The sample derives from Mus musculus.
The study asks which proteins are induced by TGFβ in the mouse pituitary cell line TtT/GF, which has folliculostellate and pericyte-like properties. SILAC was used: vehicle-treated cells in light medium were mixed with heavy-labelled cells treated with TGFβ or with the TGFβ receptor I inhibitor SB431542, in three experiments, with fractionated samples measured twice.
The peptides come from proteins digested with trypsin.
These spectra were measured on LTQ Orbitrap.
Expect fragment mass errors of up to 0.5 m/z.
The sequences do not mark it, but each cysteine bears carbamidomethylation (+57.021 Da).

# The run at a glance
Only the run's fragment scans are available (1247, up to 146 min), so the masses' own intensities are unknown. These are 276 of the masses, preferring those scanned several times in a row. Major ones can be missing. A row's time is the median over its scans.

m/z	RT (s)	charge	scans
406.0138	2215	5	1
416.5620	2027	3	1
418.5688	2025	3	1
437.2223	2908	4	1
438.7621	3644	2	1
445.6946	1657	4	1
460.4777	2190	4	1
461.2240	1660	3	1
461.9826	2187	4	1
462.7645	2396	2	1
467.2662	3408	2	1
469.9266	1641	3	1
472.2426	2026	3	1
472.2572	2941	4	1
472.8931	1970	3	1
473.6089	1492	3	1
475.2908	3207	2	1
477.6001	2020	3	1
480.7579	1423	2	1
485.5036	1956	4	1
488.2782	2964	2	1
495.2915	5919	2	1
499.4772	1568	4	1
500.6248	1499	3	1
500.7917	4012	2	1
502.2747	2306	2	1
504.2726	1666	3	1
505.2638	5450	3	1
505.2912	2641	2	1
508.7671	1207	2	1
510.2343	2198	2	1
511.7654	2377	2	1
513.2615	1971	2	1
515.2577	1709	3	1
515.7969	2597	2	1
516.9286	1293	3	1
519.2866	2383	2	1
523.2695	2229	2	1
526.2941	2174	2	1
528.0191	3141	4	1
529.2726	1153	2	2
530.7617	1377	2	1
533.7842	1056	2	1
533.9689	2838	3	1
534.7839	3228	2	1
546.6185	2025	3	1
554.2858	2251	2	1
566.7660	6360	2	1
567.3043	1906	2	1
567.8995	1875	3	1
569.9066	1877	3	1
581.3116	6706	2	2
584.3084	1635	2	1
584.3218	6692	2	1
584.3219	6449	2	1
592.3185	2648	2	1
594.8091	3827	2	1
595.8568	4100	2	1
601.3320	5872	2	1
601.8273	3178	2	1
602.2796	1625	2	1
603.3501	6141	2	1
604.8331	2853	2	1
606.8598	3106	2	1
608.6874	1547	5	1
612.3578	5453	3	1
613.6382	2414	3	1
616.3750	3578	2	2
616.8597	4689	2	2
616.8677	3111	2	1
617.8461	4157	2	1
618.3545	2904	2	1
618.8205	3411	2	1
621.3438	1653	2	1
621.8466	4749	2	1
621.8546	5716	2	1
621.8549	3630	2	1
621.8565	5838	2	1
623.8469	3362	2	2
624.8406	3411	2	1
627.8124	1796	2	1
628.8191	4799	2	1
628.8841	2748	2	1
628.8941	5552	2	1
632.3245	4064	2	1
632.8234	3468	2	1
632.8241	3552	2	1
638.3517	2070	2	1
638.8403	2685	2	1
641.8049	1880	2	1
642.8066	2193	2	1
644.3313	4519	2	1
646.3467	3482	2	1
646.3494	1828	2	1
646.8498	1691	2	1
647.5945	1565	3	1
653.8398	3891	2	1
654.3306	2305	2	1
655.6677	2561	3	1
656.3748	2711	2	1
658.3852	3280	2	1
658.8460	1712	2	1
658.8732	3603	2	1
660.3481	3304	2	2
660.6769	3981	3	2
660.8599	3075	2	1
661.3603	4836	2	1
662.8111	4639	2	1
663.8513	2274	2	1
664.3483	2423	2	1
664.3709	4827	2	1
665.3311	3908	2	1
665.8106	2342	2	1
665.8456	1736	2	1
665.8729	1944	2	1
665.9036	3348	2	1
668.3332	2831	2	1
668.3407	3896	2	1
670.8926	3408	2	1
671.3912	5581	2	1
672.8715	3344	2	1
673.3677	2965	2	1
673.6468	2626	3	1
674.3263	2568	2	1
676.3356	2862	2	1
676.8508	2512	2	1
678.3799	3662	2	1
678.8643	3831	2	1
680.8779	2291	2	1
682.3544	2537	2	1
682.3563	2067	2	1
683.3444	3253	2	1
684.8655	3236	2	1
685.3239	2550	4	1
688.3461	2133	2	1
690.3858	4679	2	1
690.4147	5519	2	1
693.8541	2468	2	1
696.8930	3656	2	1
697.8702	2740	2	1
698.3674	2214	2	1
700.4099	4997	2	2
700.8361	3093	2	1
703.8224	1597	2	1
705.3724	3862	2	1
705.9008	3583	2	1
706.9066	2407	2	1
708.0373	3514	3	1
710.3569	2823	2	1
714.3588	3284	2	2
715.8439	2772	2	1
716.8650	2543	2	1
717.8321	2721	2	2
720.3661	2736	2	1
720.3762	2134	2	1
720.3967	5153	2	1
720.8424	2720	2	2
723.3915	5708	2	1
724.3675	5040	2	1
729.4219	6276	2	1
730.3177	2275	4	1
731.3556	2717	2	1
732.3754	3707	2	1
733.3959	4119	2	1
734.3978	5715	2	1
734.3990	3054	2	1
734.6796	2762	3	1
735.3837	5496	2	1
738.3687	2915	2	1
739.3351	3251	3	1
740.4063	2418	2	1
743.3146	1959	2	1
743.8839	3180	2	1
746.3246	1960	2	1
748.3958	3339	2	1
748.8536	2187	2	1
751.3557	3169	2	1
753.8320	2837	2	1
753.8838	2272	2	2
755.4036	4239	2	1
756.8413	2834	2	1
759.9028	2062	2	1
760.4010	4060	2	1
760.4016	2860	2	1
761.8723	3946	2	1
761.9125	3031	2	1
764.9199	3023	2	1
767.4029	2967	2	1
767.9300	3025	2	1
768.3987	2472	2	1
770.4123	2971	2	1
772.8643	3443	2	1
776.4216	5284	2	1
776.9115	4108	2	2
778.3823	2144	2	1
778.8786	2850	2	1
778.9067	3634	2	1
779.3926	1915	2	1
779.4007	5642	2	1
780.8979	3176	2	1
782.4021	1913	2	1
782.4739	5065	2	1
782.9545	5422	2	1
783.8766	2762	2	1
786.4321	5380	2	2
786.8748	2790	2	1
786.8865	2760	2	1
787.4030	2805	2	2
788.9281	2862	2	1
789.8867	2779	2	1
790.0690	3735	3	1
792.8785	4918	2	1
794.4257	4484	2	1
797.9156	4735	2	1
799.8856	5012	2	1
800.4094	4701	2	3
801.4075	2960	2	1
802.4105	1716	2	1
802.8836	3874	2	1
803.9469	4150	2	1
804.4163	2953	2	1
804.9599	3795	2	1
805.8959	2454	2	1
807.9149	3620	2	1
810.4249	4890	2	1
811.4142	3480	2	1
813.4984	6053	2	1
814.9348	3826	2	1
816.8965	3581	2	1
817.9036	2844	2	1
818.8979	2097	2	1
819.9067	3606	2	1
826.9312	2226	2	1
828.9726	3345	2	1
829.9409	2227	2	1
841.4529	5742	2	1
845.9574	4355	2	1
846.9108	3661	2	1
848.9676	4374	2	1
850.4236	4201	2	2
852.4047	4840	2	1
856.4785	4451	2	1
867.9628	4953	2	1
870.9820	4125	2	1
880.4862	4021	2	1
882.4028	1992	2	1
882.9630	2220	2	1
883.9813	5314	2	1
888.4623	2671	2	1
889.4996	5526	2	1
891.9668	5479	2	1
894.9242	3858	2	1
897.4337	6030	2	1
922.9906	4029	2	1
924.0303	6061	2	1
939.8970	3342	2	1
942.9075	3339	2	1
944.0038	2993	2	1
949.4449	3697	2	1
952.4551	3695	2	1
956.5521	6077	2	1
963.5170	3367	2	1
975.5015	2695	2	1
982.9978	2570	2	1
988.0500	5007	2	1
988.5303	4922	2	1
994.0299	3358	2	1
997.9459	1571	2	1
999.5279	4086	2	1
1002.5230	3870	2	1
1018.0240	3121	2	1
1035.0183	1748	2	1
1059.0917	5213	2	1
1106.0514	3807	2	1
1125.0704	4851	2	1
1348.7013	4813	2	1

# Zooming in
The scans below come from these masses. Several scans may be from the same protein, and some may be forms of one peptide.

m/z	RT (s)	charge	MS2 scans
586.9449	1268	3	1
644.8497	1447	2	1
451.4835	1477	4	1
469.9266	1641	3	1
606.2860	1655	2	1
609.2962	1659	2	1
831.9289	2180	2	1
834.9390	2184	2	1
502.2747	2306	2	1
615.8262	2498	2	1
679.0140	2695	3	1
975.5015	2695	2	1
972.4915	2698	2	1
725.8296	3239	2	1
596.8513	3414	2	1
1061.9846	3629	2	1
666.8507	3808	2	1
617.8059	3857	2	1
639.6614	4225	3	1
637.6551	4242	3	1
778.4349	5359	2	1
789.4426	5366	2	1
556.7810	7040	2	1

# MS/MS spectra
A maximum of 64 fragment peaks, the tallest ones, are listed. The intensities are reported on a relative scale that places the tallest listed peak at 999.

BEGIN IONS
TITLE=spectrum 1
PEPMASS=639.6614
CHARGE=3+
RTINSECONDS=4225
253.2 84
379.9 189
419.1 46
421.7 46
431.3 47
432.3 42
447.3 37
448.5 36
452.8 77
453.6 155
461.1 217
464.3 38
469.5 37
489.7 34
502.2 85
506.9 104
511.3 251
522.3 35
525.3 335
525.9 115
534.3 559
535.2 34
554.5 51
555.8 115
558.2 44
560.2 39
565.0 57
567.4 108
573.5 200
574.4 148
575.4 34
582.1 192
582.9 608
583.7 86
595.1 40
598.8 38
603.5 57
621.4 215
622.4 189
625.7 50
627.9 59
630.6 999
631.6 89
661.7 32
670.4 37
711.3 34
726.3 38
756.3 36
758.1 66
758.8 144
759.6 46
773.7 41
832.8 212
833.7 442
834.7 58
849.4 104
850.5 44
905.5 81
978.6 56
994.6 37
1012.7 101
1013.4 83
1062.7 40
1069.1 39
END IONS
Peak annotations:
y3 +LHR(+6.02) 431.3
y6^2+ +PTE 379.9
y7 +F 905.5
y7^2+ 453.6
b2 +DH 253.2
b8 849.4
b9 +Y 1012.7
b9^2+ 506.9
y8-H2O^2+ 525.9
b6-H2O 621.4
b9-H2O 994.6
b8 isotope 850.5
Putative peptide: DHPAFAPLYFPTELHR(+6.02)
Probability correct: 99%

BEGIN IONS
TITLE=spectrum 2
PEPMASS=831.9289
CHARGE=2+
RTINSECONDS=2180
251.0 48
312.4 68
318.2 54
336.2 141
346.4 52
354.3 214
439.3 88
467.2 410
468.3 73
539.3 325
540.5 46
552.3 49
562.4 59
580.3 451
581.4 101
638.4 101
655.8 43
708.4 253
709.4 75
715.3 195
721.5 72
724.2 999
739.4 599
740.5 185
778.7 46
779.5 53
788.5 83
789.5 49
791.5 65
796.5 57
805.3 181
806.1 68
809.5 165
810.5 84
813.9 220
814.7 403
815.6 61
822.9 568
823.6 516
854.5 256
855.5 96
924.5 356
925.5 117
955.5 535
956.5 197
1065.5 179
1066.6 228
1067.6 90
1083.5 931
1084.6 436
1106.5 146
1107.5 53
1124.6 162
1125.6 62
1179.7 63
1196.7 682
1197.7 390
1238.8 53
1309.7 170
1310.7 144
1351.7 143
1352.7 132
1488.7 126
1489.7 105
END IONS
Peak annotations:
y2 +HR 312.4
y4 +NL 539.3
y5 +V 638.4
y6 +T 739.4
y7 +D 854.5
y8 +T 955.5
y9 +Q 1083.5
y10 +I 1196.7
y11 +L 1309.7
y12^2+ +H 724.2
y13^2+ +E 788.5
b3 +SEH 354.3
b4 +L 467.2
b5 +I 580.3
b6 +Q 708.4
b7 +T 809.5
b8 +D 924.5
b10 +TV 1124.6
b11 +N 1238.8
b12 +L 1351.7
b13 +H 1488.7
y6-H2O 721.5
y9-H2O 1065.5
y9-NH3 1066.6
y10-NH3 1179.7
y13-H2O^2+ 779.5
b3-H2O 336.2
b5-H2O 562.4
b7-H2O 791.5
b10-H2O 1106.5
a4 439.3
a5 552.3
prec-H2O^2+ 822.9
b4 isotope 468.3
y4 isotope 540.5
b5 isotope 581.4
b6 isotope 709.4
y6 isotope 740.5
b7 isotope 810.5
y7 isotope 855.5
b8 isotope 925.5
y8 isotope 956.5
y9-NH3 isotope 1067.6
y9 isotope 1084.6
b10 isotope 1125.6
y10 isotope 1197.7
y11 isotope 1310.7
b12 isotope 1352.7
b13 isotope 1489.7
Putative peptide: SEHLIQTDTVNLHR
Probability correct: 99%

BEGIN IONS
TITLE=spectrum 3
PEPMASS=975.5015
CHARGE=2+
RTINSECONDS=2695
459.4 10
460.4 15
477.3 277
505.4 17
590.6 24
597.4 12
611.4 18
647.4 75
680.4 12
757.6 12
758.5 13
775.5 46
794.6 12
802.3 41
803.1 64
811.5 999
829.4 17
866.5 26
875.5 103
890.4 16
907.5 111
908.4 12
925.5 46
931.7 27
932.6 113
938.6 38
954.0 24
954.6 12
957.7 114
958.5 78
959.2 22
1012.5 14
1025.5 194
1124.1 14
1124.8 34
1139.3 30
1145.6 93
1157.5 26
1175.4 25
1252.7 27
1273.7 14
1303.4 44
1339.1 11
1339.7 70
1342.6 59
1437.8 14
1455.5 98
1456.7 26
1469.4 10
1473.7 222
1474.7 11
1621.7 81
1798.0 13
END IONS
Peak annotations:
y4 477.3
y6 +GL 647.4
y7 +Q 775.5
y8 +Y 938.6
y9 +S 1025.5
y10 +V 1124.8
y11 +Q 1252.7
y12 +S 1339.7
y15 +PGQ 1621.7
y15^2+ 811.5
y16^2+ +Q 875.5
b9 925.5
b10 +S 1012.5
b11 +Y 1175.4
b14 +QGL 1473.7
y16-H2O^2+ 866.5
b9-H2O 907.5
b11-H2O 1157.5
b13-H2O 1342.6
b14 isotope 1474.7
Putative peptide: EAQPGQSQVSYQGLPVQK(+6.02)
Probability correct: 99%

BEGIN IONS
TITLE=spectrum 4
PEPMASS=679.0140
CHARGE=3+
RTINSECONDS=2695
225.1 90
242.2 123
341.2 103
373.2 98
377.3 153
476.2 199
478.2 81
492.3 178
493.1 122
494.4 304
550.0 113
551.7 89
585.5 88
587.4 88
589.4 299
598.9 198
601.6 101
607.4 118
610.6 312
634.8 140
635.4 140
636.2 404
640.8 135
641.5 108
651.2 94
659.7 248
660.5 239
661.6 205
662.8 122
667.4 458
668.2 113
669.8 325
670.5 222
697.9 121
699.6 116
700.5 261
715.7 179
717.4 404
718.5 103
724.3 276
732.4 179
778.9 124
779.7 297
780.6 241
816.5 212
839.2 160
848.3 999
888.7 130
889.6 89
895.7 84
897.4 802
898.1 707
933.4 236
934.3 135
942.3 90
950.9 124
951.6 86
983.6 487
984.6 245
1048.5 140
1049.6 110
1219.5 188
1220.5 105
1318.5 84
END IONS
Peak annotations:
y6 717.4
y8 +DT 933.4
y12^2+ 667.4
y15^2+ +ETL 839.2
y17^3+ +KT 636.2
b10^2+ 551.7
b12 +DT 1318.5
b12^2+ 659.7
b16^2+ 895.7
y6-NH3 700.5
b3-H2O 341.2
y5 or b5 589.4
y13^2+ or b13^2+ 724.3
y6 isotope 718.5
y8 isotope 934.3
Putative peptide: EKTETLASLEDTKQTNAR
Probability correct: 90%

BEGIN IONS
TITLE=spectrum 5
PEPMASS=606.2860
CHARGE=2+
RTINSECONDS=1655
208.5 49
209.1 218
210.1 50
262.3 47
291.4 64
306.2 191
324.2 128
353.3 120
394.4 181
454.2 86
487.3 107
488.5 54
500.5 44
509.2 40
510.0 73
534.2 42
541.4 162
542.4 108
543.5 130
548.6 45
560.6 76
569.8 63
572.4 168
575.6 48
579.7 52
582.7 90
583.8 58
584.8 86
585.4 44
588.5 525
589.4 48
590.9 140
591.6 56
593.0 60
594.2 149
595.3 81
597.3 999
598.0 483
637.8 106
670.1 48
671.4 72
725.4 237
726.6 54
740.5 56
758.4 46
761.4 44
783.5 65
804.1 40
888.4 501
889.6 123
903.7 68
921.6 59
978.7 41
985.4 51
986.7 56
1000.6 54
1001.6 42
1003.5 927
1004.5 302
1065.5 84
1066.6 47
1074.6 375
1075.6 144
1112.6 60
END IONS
Peak annotations:
y3 +GSK 291.4
y4 +Y 454.2
y5 +S 541.4
y7 +IA 725.4
y8 +Y 888.4
y9 +D 1003.5
y10 +A 1074.6
b2 +HA 209.1
b3 +D 324.2
b4 +Y 487.3
b6 +IA 671.4
b7 +S 758.4
b8 +Y 921.6
b9 +G 978.7
b10 +S 1065.5
y6-H2O 594.2
y9-H2O 985.4
b3-H2O 306.2
b7-H2O 740.5
a5 572.4
prec-H2O^2+ 597.3
y7 isotope 726.6
y8 isotope 889.6
y9 isotope 1004.5
b10 isotope 1066.6
y10 isotope 1075.6
Putative peptide: HADYIASYGSK
Probability correct: 99%

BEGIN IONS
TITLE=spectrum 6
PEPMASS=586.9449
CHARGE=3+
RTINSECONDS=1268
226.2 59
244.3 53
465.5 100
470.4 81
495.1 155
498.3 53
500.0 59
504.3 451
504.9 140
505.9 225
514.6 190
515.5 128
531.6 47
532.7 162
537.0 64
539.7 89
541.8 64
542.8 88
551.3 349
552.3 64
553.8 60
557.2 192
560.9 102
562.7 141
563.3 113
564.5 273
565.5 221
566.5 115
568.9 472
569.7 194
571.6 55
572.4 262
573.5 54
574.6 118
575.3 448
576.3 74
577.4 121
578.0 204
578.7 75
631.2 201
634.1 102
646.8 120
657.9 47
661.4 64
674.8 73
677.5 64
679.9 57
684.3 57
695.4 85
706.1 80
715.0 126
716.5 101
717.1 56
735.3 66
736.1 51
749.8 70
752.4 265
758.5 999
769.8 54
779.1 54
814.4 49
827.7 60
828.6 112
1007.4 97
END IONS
Peak annotations:
y3 +HFR(+6.02) 465.5
y5 +ET 695.4
y9 1007.4
y9^2+ 504.3
y10^2+ +V 553.8
y12^2+ +HA 657.9
y14^2+ +GG 715.0
y15^2+ +S 758.5
b8 752.4
b12^2+ 532.7
b15^2+ +ETH 716.5
b2-H2O 226.2
b8-NH3 735.3
Putative peptide: NESGGHAVPAGSETHFR(+6.02)
Probability correct: 99%

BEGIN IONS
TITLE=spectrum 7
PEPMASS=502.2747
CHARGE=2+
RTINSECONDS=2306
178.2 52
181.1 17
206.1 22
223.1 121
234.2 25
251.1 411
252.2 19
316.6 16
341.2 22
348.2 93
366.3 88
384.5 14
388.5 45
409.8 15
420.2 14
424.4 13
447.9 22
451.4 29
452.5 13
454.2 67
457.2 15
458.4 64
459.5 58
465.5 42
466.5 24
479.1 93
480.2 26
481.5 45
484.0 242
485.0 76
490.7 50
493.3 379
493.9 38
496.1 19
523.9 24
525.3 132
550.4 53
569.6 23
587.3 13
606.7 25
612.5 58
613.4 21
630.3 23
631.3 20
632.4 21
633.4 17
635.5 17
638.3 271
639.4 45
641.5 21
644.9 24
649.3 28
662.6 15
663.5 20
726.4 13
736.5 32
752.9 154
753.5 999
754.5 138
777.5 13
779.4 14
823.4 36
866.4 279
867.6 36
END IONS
Peak annotations:
y2 +CR(+6.02) 341.2
y3 +L 454.2
y4 +A 525.3
y5 +L 638.3
y6 +D 753.5
y7 +L 866.4
b2 +HL 251.1
b3 +D 366.3
b4 +L 479.1
b5 +A 550.4
b7 +LC 823.4
b3-H2O 348.2
a2 223.1
prec-H2O^2+ 493.3
b4 isotope 480.2
y5 isotope 639.4
y6 isotope 754.5
Putative peptide: HLDLALCR(+6.02)
Probability correct: 99%

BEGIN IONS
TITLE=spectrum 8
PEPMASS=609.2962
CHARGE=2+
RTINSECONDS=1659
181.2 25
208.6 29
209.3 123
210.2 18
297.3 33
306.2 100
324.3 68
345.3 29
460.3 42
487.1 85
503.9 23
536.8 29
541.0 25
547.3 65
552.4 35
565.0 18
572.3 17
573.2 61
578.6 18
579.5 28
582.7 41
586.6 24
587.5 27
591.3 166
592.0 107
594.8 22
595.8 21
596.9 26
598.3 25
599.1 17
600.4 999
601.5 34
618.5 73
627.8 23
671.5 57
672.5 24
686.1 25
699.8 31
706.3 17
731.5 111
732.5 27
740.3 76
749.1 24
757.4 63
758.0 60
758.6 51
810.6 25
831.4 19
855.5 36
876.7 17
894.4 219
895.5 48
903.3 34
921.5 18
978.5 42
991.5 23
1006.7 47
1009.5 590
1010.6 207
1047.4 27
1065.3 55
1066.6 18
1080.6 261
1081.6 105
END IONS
Compared with scan 5, the neutral mass is about 6.02 Da heavier. The peaks in common include scan 5's b2, b3, b4, b6, b8 and b9. Moved by the same mass: scan 5's y3 to 297.3, y4 to 460.3, y5 to 547.3, y7 to 731.5, y8 to 894.4.
Peak annotations:
y3 +GSK(+6.02) 297.3
y4 +Y 460.3
y5 +S 547.3
y6 +A 618.5
y7 +I 731.5
y8 +Y 894.4
y9 +D 1009.5
y10 +A 1080.6
y10^2+ 541.0
b2 +HA 209.3
b3 +D 324.3
b4 +Y 487.1
b6 +IA 671.5
b8 +SY 921.5
b9 +G 978.5
y9-H2O 991.5
b3-H2O 306.2
b7-H2O 740.3
b8-H2O 903.3
b10-H2O 1047.4
a2 181.2
prec-H2O^2+ 600.4
b6 isotope 672.5
y7 isotope 732.5
y8 isotope 895.5
y9 isotope 1010.6
y10 isotope 1081.6
Putative peptide: HADYIASYGSK(+6.02)
Probability correct: 99%

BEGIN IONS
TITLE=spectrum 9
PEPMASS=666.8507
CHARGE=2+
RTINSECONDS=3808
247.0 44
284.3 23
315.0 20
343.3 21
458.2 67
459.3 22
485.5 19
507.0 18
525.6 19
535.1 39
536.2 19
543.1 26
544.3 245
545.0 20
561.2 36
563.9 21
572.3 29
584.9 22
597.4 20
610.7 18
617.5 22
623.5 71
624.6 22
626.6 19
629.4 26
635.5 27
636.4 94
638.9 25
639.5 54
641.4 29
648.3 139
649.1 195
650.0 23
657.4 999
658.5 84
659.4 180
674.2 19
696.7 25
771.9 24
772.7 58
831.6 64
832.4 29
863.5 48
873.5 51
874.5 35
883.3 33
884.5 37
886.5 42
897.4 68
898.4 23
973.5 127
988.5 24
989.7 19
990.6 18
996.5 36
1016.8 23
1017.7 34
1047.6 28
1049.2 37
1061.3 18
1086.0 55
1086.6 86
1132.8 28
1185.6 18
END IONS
Peak annotations:
y2 +MK(+6.02) 284.3
y5 +PYD 659.4
y7 +NI 886.5
y8 +S 973.5
y9 +I 1086.6
y10^2+ +F 617.5
b5 561.2
y5-H2O 641.4
b5-NH3 or y4-H2O 544.3
Putative peptide: VFISNIPYDMK(+6.02)
Probability correct: 99%

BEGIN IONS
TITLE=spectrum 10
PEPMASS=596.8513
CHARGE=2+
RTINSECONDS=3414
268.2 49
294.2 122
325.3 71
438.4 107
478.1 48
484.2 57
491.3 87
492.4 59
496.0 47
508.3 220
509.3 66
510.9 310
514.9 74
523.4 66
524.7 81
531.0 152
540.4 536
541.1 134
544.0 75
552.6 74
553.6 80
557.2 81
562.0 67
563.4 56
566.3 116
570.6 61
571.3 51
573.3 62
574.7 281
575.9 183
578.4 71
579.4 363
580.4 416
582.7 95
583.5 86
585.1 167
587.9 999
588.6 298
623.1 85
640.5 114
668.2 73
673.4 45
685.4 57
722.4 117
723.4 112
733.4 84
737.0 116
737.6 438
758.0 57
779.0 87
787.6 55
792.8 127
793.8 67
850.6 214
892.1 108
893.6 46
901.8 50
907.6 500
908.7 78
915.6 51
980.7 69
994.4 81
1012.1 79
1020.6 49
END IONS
Peak annotations:
y2 +IR(+6.02) 294.2
y4 +TL 508.3
y6 +ND 737.6
y7 +I 850.6
y8 +G 907.6
y9 +L 1020.6
y9^2+ 510.9
b7 685.4
y4-NH3 491.3
b3-H2O 268.2
b4-H2O 325.3
b5-H2O 438.4
prec-H2O^2+ 587.9
y4 isotope 509.3
y8 isotope 908.7
Putative peptide: ATLGINDTLIR(+6.02)
Probability correct: 99%

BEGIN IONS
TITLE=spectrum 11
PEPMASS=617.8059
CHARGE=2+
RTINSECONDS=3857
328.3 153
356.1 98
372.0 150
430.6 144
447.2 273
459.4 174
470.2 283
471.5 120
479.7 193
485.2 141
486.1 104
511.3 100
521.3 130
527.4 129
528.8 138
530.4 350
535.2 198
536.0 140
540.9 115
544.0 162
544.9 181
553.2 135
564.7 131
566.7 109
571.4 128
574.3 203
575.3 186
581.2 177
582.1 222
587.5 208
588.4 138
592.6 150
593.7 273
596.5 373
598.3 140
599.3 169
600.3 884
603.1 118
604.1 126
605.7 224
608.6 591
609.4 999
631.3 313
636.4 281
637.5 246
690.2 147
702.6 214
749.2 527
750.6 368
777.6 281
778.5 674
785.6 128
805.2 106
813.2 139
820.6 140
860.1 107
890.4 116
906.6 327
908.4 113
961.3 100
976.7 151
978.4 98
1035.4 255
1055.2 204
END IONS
Peak annotations:
y2 +FR(+6.02) 328.3
y6 750.6
y9^2+ +HME 574.3
b3 +SHM 356.1
b4 +E 485.2
b5 +L 598.3
y3-H2O 447.2
prec-H2O^2+ 608.6
Putative peptide: SHMELTAHFR(+6.02)
Probability correct: 55%
Also possible: AWNLICDVSR selected as M+1 10%
More than one peptide fits the precursor and some of the fragments.

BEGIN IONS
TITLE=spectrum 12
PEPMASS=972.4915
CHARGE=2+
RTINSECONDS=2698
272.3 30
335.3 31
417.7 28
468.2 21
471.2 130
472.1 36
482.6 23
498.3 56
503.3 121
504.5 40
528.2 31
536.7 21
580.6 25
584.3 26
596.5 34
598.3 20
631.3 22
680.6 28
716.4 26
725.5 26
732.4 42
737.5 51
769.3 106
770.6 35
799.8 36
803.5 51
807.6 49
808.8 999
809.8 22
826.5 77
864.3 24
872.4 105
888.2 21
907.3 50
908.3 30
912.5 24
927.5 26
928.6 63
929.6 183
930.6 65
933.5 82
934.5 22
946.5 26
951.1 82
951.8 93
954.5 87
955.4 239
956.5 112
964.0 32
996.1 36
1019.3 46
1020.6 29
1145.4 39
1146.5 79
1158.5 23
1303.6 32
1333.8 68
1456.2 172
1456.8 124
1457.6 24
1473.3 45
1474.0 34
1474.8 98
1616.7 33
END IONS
Against scan 3, the neutral mass is about 6.02 Da lighter. Moved by the same mass, divided by the ion's charge: that scan's y4 to 471.2, y7 to 769.3, y12 to 1333.8, y15^2+ to 808.8, y16^2+ to 872.4.
Peak annotations:
y4 471.2
y5 +L 584.3
y7 +QG 769.3
y12 1333.8
y15^2+ +PGQ 808.8
y16^2+ +Q 872.4
b8 826.5
b12 1303.6
b9-H2O 907.3
b11-NH3 1158.5
b14-NH3 1456.8
y4 isotope 472.1
b9-H2O isotope 908.3
Putative peptide: EAQPGQSQVSYQGLPVQK
Probability correct: 99%

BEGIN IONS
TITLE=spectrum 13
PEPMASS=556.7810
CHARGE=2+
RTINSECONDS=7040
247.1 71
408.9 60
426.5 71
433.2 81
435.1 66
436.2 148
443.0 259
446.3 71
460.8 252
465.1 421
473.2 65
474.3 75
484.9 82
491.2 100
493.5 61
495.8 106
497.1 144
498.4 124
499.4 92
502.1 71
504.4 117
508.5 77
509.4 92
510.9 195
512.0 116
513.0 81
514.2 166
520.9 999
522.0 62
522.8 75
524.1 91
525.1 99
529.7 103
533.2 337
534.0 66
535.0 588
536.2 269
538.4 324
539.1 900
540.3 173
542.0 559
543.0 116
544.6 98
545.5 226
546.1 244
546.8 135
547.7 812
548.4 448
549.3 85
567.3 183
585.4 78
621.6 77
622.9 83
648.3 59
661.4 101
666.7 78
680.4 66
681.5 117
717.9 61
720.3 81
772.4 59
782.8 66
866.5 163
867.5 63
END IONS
Peak annotations: no ion series assigned
Putative peptide: unassigned

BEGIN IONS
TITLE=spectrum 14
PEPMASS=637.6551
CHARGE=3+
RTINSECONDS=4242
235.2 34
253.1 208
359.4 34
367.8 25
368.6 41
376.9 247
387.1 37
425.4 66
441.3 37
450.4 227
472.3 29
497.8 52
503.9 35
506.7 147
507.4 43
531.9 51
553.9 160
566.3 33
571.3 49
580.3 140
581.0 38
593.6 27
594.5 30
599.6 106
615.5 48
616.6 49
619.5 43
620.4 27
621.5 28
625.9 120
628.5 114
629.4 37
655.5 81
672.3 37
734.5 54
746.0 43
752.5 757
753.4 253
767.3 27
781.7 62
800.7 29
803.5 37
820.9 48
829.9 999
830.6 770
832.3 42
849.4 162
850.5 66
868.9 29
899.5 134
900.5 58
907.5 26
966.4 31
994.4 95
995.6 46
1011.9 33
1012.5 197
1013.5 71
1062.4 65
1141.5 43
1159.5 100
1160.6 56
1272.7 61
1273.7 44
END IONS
Against scan 1, this peptide measures about 6.02 Da lighter. Shared peaks include that scan's b2, b8, b9 and b9^2+. Shifted by that mass, divided by the ion's charge: scan 1's y6^2+ to 376.9, y7 to 899.5, y7^2+ to 450.4.
Peak annotations:
y5 655.5
y6 +P 752.5
y6^2+ 376.9
y7 +F 899.5
y7^2+ 450.4
y8 +Y 1062.4
y8^2+ 531.9
y10 +PL 1272.7
y11^2+ +A 672.3
y12^2+ +F 746.0
y14^2+ +PA 829.9
y14^3+ 553.9
y15^3+ +H 599.6
b2 +DH 253.1
b8 849.4
b9 +Y 1012.5
b9^2+ 506.7
b10 +F 1159.5
b10^2+ 580.3
b14^2+ 800.7
b15^2+ +H 868.9
b9-H2O 994.4
y6 isotope 753.4
b8 isotope 850.5
y7 isotope 900.5
b9-H2O isotope 995.6
b9 isotope 1013.5
b10 isotope 1160.6
y10 isotope 1273.7
Putative peptide: DHPAFAPLYFPTELHR
Probability correct: 99%

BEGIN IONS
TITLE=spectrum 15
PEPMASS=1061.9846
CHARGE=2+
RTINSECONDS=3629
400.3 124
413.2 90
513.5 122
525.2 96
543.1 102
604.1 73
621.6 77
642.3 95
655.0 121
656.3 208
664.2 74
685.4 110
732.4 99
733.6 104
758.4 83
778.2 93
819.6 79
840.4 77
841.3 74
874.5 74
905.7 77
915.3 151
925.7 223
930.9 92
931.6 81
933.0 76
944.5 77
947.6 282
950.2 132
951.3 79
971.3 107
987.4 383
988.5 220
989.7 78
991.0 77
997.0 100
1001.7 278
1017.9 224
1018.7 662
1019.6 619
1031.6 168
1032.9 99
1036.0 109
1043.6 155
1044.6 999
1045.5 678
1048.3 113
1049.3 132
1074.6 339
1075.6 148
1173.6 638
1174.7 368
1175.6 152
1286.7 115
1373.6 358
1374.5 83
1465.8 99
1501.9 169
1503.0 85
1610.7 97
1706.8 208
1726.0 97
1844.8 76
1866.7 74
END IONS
Peak annotations:
y3 +CSK(+6.02) 400.3
y4 +I 513.5
y5 +E 642.3
y8 +GCQ 987.4
y9 +S 1074.6
y10 +V 1173.6
y11 +I 1286.7
y12 +S 1373.6
y13 +Q 1501.9
y17^2+ 925.7
b10 1049.3
b15 1610.7
b6-H2O 604.1
b7-H2O 732.4
b10-H2O 1031.6
b16-NH3 1706.8
b17-NH3 1866.7
y8 isotope 988.5
y9 isotope 1075.6
y10 isotope 1174.7
y12 isotope 1374.5
y13 isotope 1503.0
Putative peptide: LCGSGFQSIVSGCQEICSK(+6.02)
Probability correct: 99%

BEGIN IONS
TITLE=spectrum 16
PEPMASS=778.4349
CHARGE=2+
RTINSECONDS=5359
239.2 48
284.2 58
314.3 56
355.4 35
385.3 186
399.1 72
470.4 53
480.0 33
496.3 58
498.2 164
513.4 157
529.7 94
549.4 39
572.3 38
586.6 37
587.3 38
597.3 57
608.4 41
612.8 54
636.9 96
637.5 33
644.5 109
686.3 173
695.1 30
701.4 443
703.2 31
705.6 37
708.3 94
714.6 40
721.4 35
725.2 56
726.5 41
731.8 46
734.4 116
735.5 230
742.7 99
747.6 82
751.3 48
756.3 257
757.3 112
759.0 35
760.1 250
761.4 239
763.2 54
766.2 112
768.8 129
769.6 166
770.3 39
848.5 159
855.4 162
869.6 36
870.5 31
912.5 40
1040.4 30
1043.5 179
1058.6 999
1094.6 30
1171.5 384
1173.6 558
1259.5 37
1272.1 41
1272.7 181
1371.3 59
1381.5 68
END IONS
Peak annotations:
y3 +PIR 385.3
y4 +Q 513.4
y5 +M 644.5
y6 +G 701.4
y7 +F 848.5
y9 +PL 1058.6
y9^2+ 529.7
y10 +D 1173.6
y10^2+ 587.3
y11 +V 1272.7
y11^2+ 636.9
y12^2+ +V 686.3
b3 +LAV 284.2
b5 +VD 498.2
b7 +PL 708.3
b8 +F 855.4
b9 +G 912.5
b10 +M 1043.5
b11 +Q 1171.5
y4-NH3 496.3
a4 355.4
a5 470.4
prec-H2O^2+ 769.6
Putative peptide: LAVVDPLFGMQPIR
Probability correct: 99%

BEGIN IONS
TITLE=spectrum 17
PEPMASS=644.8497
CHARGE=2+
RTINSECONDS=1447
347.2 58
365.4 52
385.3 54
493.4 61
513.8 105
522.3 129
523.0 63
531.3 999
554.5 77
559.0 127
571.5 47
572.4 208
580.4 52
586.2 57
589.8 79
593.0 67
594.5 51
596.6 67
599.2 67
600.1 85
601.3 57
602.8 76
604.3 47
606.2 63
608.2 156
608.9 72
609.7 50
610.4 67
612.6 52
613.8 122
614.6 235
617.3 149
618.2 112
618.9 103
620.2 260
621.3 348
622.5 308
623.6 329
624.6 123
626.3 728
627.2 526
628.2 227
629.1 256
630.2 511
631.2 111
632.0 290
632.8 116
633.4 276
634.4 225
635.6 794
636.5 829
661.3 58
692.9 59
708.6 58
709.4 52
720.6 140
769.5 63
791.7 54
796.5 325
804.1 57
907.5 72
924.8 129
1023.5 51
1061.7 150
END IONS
Peak annotations:
y5 610.4
y7 +SV 796.5
y8 +Q 924.8
y9 +H 1061.7
y9^2+ 531.3
b3 +NIH 365.4
b4 +Q 493.4
b5 +S 580.4
b9 1023.5
y8-NH3 907.5
b3-H2O 347.2
b6-H2O 661.3
prec-H2O^2+ 635.6
Putative peptide: NIHQSVSEQIK(+6.02)
Probability correct: 99%

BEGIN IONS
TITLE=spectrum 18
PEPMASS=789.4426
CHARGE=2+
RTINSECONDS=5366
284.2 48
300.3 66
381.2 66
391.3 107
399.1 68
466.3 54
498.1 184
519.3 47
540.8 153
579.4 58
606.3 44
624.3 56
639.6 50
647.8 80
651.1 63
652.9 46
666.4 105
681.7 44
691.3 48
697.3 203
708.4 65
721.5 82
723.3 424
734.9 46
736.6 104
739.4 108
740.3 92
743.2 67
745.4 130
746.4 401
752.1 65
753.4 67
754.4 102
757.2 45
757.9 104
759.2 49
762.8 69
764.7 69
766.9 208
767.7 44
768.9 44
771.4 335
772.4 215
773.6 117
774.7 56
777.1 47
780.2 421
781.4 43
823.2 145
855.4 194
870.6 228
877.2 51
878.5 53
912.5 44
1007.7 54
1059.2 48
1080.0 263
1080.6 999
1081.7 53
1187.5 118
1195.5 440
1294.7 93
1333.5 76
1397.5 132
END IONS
Relative to scan 16, the neutral mass is about 22.02 Da heavier. The peaks in common include that scan's b3, b5, b7, b8 and b9. Moved by the same mass, divided by the ion's charge: that scan's y5 to 666.4, y6 to 723.3, y7 to 870.6, y9 to 1080.6, y9^2+ to 540.8.
Peak annotations:
y3 +PIR(+6.02) 391.3
y4 +Q 519.3
y5 +M(+15.99) 666.4
y6 +G 723.3
y7 +F 870.6
y9 +PL 1080.6
y9^2+ 540.8
y10 +D 1195.5
y11 +V 1294.7
y11^2+ 647.8
y12^2+ +V 697.3
b3 +LAV 284.2
b5 +VD 498.1
b7 +PL 708.4
b8 +F 855.4
b9 +G 912.5
b11 +M(+15.99)Q 1187.5
b13 +PI 1397.5
prec-H2O^2+ 780.2
y9 isotope 1081.7
Putative peptide: LAVVDPLFGM(+15.99)QPIR(+6.02)
Probability correct: 99%

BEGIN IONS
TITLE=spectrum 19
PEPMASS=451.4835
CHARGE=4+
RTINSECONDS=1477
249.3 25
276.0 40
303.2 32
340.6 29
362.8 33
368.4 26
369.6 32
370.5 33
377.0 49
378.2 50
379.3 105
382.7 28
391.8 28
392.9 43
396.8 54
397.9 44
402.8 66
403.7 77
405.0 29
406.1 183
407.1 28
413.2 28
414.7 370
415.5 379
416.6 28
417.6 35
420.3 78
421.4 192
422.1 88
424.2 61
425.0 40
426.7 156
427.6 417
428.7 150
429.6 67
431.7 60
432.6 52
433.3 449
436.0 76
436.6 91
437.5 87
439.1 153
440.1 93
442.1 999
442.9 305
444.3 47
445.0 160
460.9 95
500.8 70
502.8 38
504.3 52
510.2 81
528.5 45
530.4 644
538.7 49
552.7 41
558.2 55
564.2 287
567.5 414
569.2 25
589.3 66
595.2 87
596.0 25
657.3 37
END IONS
Peak annotations: no ion series assigned
Putative peptide: not identified

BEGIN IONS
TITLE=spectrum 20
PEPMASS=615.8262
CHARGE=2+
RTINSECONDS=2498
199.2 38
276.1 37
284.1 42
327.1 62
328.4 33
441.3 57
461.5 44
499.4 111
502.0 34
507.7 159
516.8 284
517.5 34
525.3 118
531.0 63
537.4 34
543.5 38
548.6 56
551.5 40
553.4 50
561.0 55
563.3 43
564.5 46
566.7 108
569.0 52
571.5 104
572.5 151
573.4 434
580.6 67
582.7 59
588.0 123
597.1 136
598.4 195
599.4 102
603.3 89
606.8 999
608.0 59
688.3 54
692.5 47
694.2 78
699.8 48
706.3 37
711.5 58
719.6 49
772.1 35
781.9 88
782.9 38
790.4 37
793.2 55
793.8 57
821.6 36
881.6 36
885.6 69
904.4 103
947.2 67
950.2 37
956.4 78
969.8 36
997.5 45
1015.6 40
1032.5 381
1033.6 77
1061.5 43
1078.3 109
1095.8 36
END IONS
Peak annotations:
y2 +MK(+6.02) 284.1
y4 +QI 525.3
y7 +DTY 904.4
y8 +Q 1032.5
y8^2+ 516.8
y9^2+ +V 566.7
b2 +VV 199.2
b6 706.3
y8-H2O^2+ 507.7
b9-NH3 1061.5
prec-H2O^2+ 606.8
y8 isotope 1033.6
Putative peptide: VVQDTYQIMK(+6.02)
Probability correct: 99%

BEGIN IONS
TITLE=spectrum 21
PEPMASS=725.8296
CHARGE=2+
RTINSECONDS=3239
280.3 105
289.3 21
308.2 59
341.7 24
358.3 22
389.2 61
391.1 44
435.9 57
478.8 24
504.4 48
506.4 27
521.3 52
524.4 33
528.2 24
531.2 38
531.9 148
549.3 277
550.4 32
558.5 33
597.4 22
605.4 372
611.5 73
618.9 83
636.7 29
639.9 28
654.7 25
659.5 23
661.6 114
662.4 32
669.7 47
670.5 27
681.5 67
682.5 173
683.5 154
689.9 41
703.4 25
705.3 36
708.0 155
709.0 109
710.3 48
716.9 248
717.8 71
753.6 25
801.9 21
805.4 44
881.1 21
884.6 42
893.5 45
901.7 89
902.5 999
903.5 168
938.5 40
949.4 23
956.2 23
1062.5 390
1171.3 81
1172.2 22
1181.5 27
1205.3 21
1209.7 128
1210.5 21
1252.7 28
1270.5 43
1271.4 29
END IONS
Peak annotations:
y2 +VR(+6.02) 280.3
y4 +YD 558.5
y6 +SC 805.4
y7 +P 902.5
y8 +C 1062.5
y8^2+ 531.9
y9 +F 1209.7
y9^2+ 605.4
b4 389.2
b5 +C 549.3
b8 +PSC 893.5
b10 +YD 1171.3
b11 +V 1270.5
y7-H2O 884.6
b5-H2O 531.2
a5 521.3
prec-H2O^2+ 716.9
b5 isotope 550.4
y7 isotope 903.5
b10 isotope 1172.2
y9 isotope 1210.5
b11 isotope 1271.4
Putative peptide: GAIFCPSCYDVR(+6.02)
Probability correct: 99%

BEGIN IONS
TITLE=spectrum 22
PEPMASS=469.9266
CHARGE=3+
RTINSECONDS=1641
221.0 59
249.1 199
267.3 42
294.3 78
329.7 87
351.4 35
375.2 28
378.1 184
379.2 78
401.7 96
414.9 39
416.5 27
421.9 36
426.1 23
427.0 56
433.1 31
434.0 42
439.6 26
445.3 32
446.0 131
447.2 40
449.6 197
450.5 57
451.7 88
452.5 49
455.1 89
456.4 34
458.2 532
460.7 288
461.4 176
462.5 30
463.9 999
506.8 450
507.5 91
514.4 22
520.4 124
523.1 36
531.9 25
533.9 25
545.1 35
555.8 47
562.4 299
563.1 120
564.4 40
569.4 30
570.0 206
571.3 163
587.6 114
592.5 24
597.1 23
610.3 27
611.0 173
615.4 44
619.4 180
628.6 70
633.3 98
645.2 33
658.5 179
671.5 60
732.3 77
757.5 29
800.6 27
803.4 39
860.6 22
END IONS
Peak annotations:
y5 587.6
y6 +A 658.5
y6^2+ 329.7
y7 +V 757.5
y8^2+ +A 414.9
y9^2+ +S 458.2
y10^2+ +P 506.8
y11^2+ +E 571.3
b2 +EH 267.3
b2-H2O 249.1
b3-H2O 378.1
b6-H2O 633.3
b10-H2O^2+ 520.4
b11-H2O^2+ 570.0
b12-H2O^2+ 619.4
y11-H2O^2+ or b5-H2O 562.4
prec-H2O^3+ 463.9
Putative peptide: EHEPSAVAHVVVK(+6.02)
Probability correct: 99%

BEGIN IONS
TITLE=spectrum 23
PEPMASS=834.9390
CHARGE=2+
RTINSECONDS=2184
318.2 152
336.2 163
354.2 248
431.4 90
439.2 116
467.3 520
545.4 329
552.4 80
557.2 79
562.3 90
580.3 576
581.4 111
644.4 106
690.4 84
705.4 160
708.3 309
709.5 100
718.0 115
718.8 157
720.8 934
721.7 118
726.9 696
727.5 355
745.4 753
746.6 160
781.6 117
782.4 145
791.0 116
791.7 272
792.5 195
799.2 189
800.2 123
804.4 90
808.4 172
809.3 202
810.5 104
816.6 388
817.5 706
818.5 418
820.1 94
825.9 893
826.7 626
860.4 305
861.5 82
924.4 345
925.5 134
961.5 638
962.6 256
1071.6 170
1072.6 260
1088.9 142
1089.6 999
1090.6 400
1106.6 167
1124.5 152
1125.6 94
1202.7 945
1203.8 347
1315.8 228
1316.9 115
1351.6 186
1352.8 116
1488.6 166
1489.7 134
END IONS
Compared with scan 2, the neutral mass is about 6.02 Da heavier. Shared peaks include that scan's b4, b5, b6, b7, b8, b10, b12 and b13. Moved by the same mass: scan 2's y2 to 318.2, y5 to 644.4, y6 to 745.4, y7 to 860.4, y8 to 961.5.
Peak annotations:
y2 +HR(+6.02) 318.2
y3 +L 431.4
y5 +VN 644.4
y6 +T 745.4
y7 +D 860.4
y8 +T 961.5
y9 +Q 1089.6
y10 +I 1202.7
y11 +L 1315.8
y12^2+ +H 726.9
y13^2+ +E 791.7
b3 +SEH 354.2
b4 +L 467.3
b5 +I 580.3
b6 +Q 708.3
b7 +T 809.3
b8 +D 924.4
b10 +TV 1124.5
b12 +NL 1351.6
b13 +H 1488.6
y12-H2O^2+ 718.0
b3-H2O 336.2
b5-H2O 562.3
b6-H2O 690.4
b10-H2O 1106.6
a4 439.2
a5 552.4
y4 or y9^2+ 545.4
prec-H2O^2+ 825.9
b5 isotope 581.4
b6 isotope 709.5
y6 isotope 746.6
b7 isotope 810.5
y7 isotope 861.5
b8 isotope 925.5
y8 isotope 962.6
y9 isotope 1090.6
b10 isotope 1125.6
y10 isotope 1203.8
y11 isotope 1316.9
b12 isotope 1352.8
b13 isotope 1489.7
Putative peptide: SEHLIQTDTVNLHR(+6.02)
Probability correct: 99%

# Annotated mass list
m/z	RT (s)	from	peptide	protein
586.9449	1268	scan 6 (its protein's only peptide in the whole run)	NESGGHAVPAGSETHFR(+6.02)	Bola1 (rests on one peptide)
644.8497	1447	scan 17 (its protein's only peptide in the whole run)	NIHQSVSEQIK(+6.02)	Camk1 (rests on one peptide)
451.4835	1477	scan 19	not assigned	-
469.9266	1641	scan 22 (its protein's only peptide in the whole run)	EHEPSAVAHVVVK(+6.02)	Fat1 (rests on one peptide)
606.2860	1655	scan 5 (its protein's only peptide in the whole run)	HADYIASYGSK	Rabggtb (rests on one peptide)
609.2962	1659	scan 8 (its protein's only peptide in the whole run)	HADYIASYGSK(+6.02)	Rabggtb (rests on one peptide)
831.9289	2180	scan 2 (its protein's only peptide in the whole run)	SEHLIQTDTVNLHR	Rab9a (rests on one peptide)
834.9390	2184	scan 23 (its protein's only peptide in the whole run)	SEHLIQTDTVNLHR(+6.02)	Rab9a (rests on one peptide)
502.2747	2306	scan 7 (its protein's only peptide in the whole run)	HLDLALCR(+6.02)	Tmpo (rests on one peptide)
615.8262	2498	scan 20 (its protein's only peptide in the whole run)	VVQDTYQIMK(+6.02)	Hgs (rests on one peptide)
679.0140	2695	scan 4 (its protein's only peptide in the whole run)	EKTETLASLEDTKQTNAR	Clip1 (rests on one peptide)
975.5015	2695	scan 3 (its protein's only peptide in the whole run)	EAQPGQSQVSYQGLPVQK(+6.02)	Ltbp1 (rests on one peptide)
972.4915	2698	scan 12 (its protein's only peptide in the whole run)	EAQPGQSQVSYQGLPVQK	Ltbp1 (rests on one peptide)
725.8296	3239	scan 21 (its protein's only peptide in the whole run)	GAIFCPSCYDVR(+6.02)	Pdlim7 (rests on one peptide)
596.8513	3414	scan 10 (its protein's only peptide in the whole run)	ATLGINDTLIR(+6.02)	Cth (rests on one peptide)
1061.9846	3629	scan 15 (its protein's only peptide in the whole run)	LCGSGFQSIVSGCQEICSK(+6.02)	Acaa2 (rests on one peptide)
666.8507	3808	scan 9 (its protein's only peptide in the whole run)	VFISNIPYDMK(+6.02)	Myef2 (rests on one peptide)
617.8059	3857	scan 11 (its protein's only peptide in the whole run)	SHMELTAHFR(+6.02) (uncertain)	Znf451, if the peptide is right (rests on one peptide)
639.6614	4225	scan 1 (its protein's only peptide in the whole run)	DHPAFAPLYFPTELHR(+6.02)	Hmox2 (rests on one peptide)
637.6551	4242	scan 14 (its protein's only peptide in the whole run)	DHPAFAPLYFPTELHR	Hmox2 (rests on one peptide)
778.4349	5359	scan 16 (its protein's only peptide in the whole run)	LAVVDPLFGMQPIR	Asns (rests on one peptide)
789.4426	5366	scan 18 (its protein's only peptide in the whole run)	LAVVDPLFGM(+15.99)QPIR(+6.02)	Asns (rests on one peptide)
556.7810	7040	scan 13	not assigned	-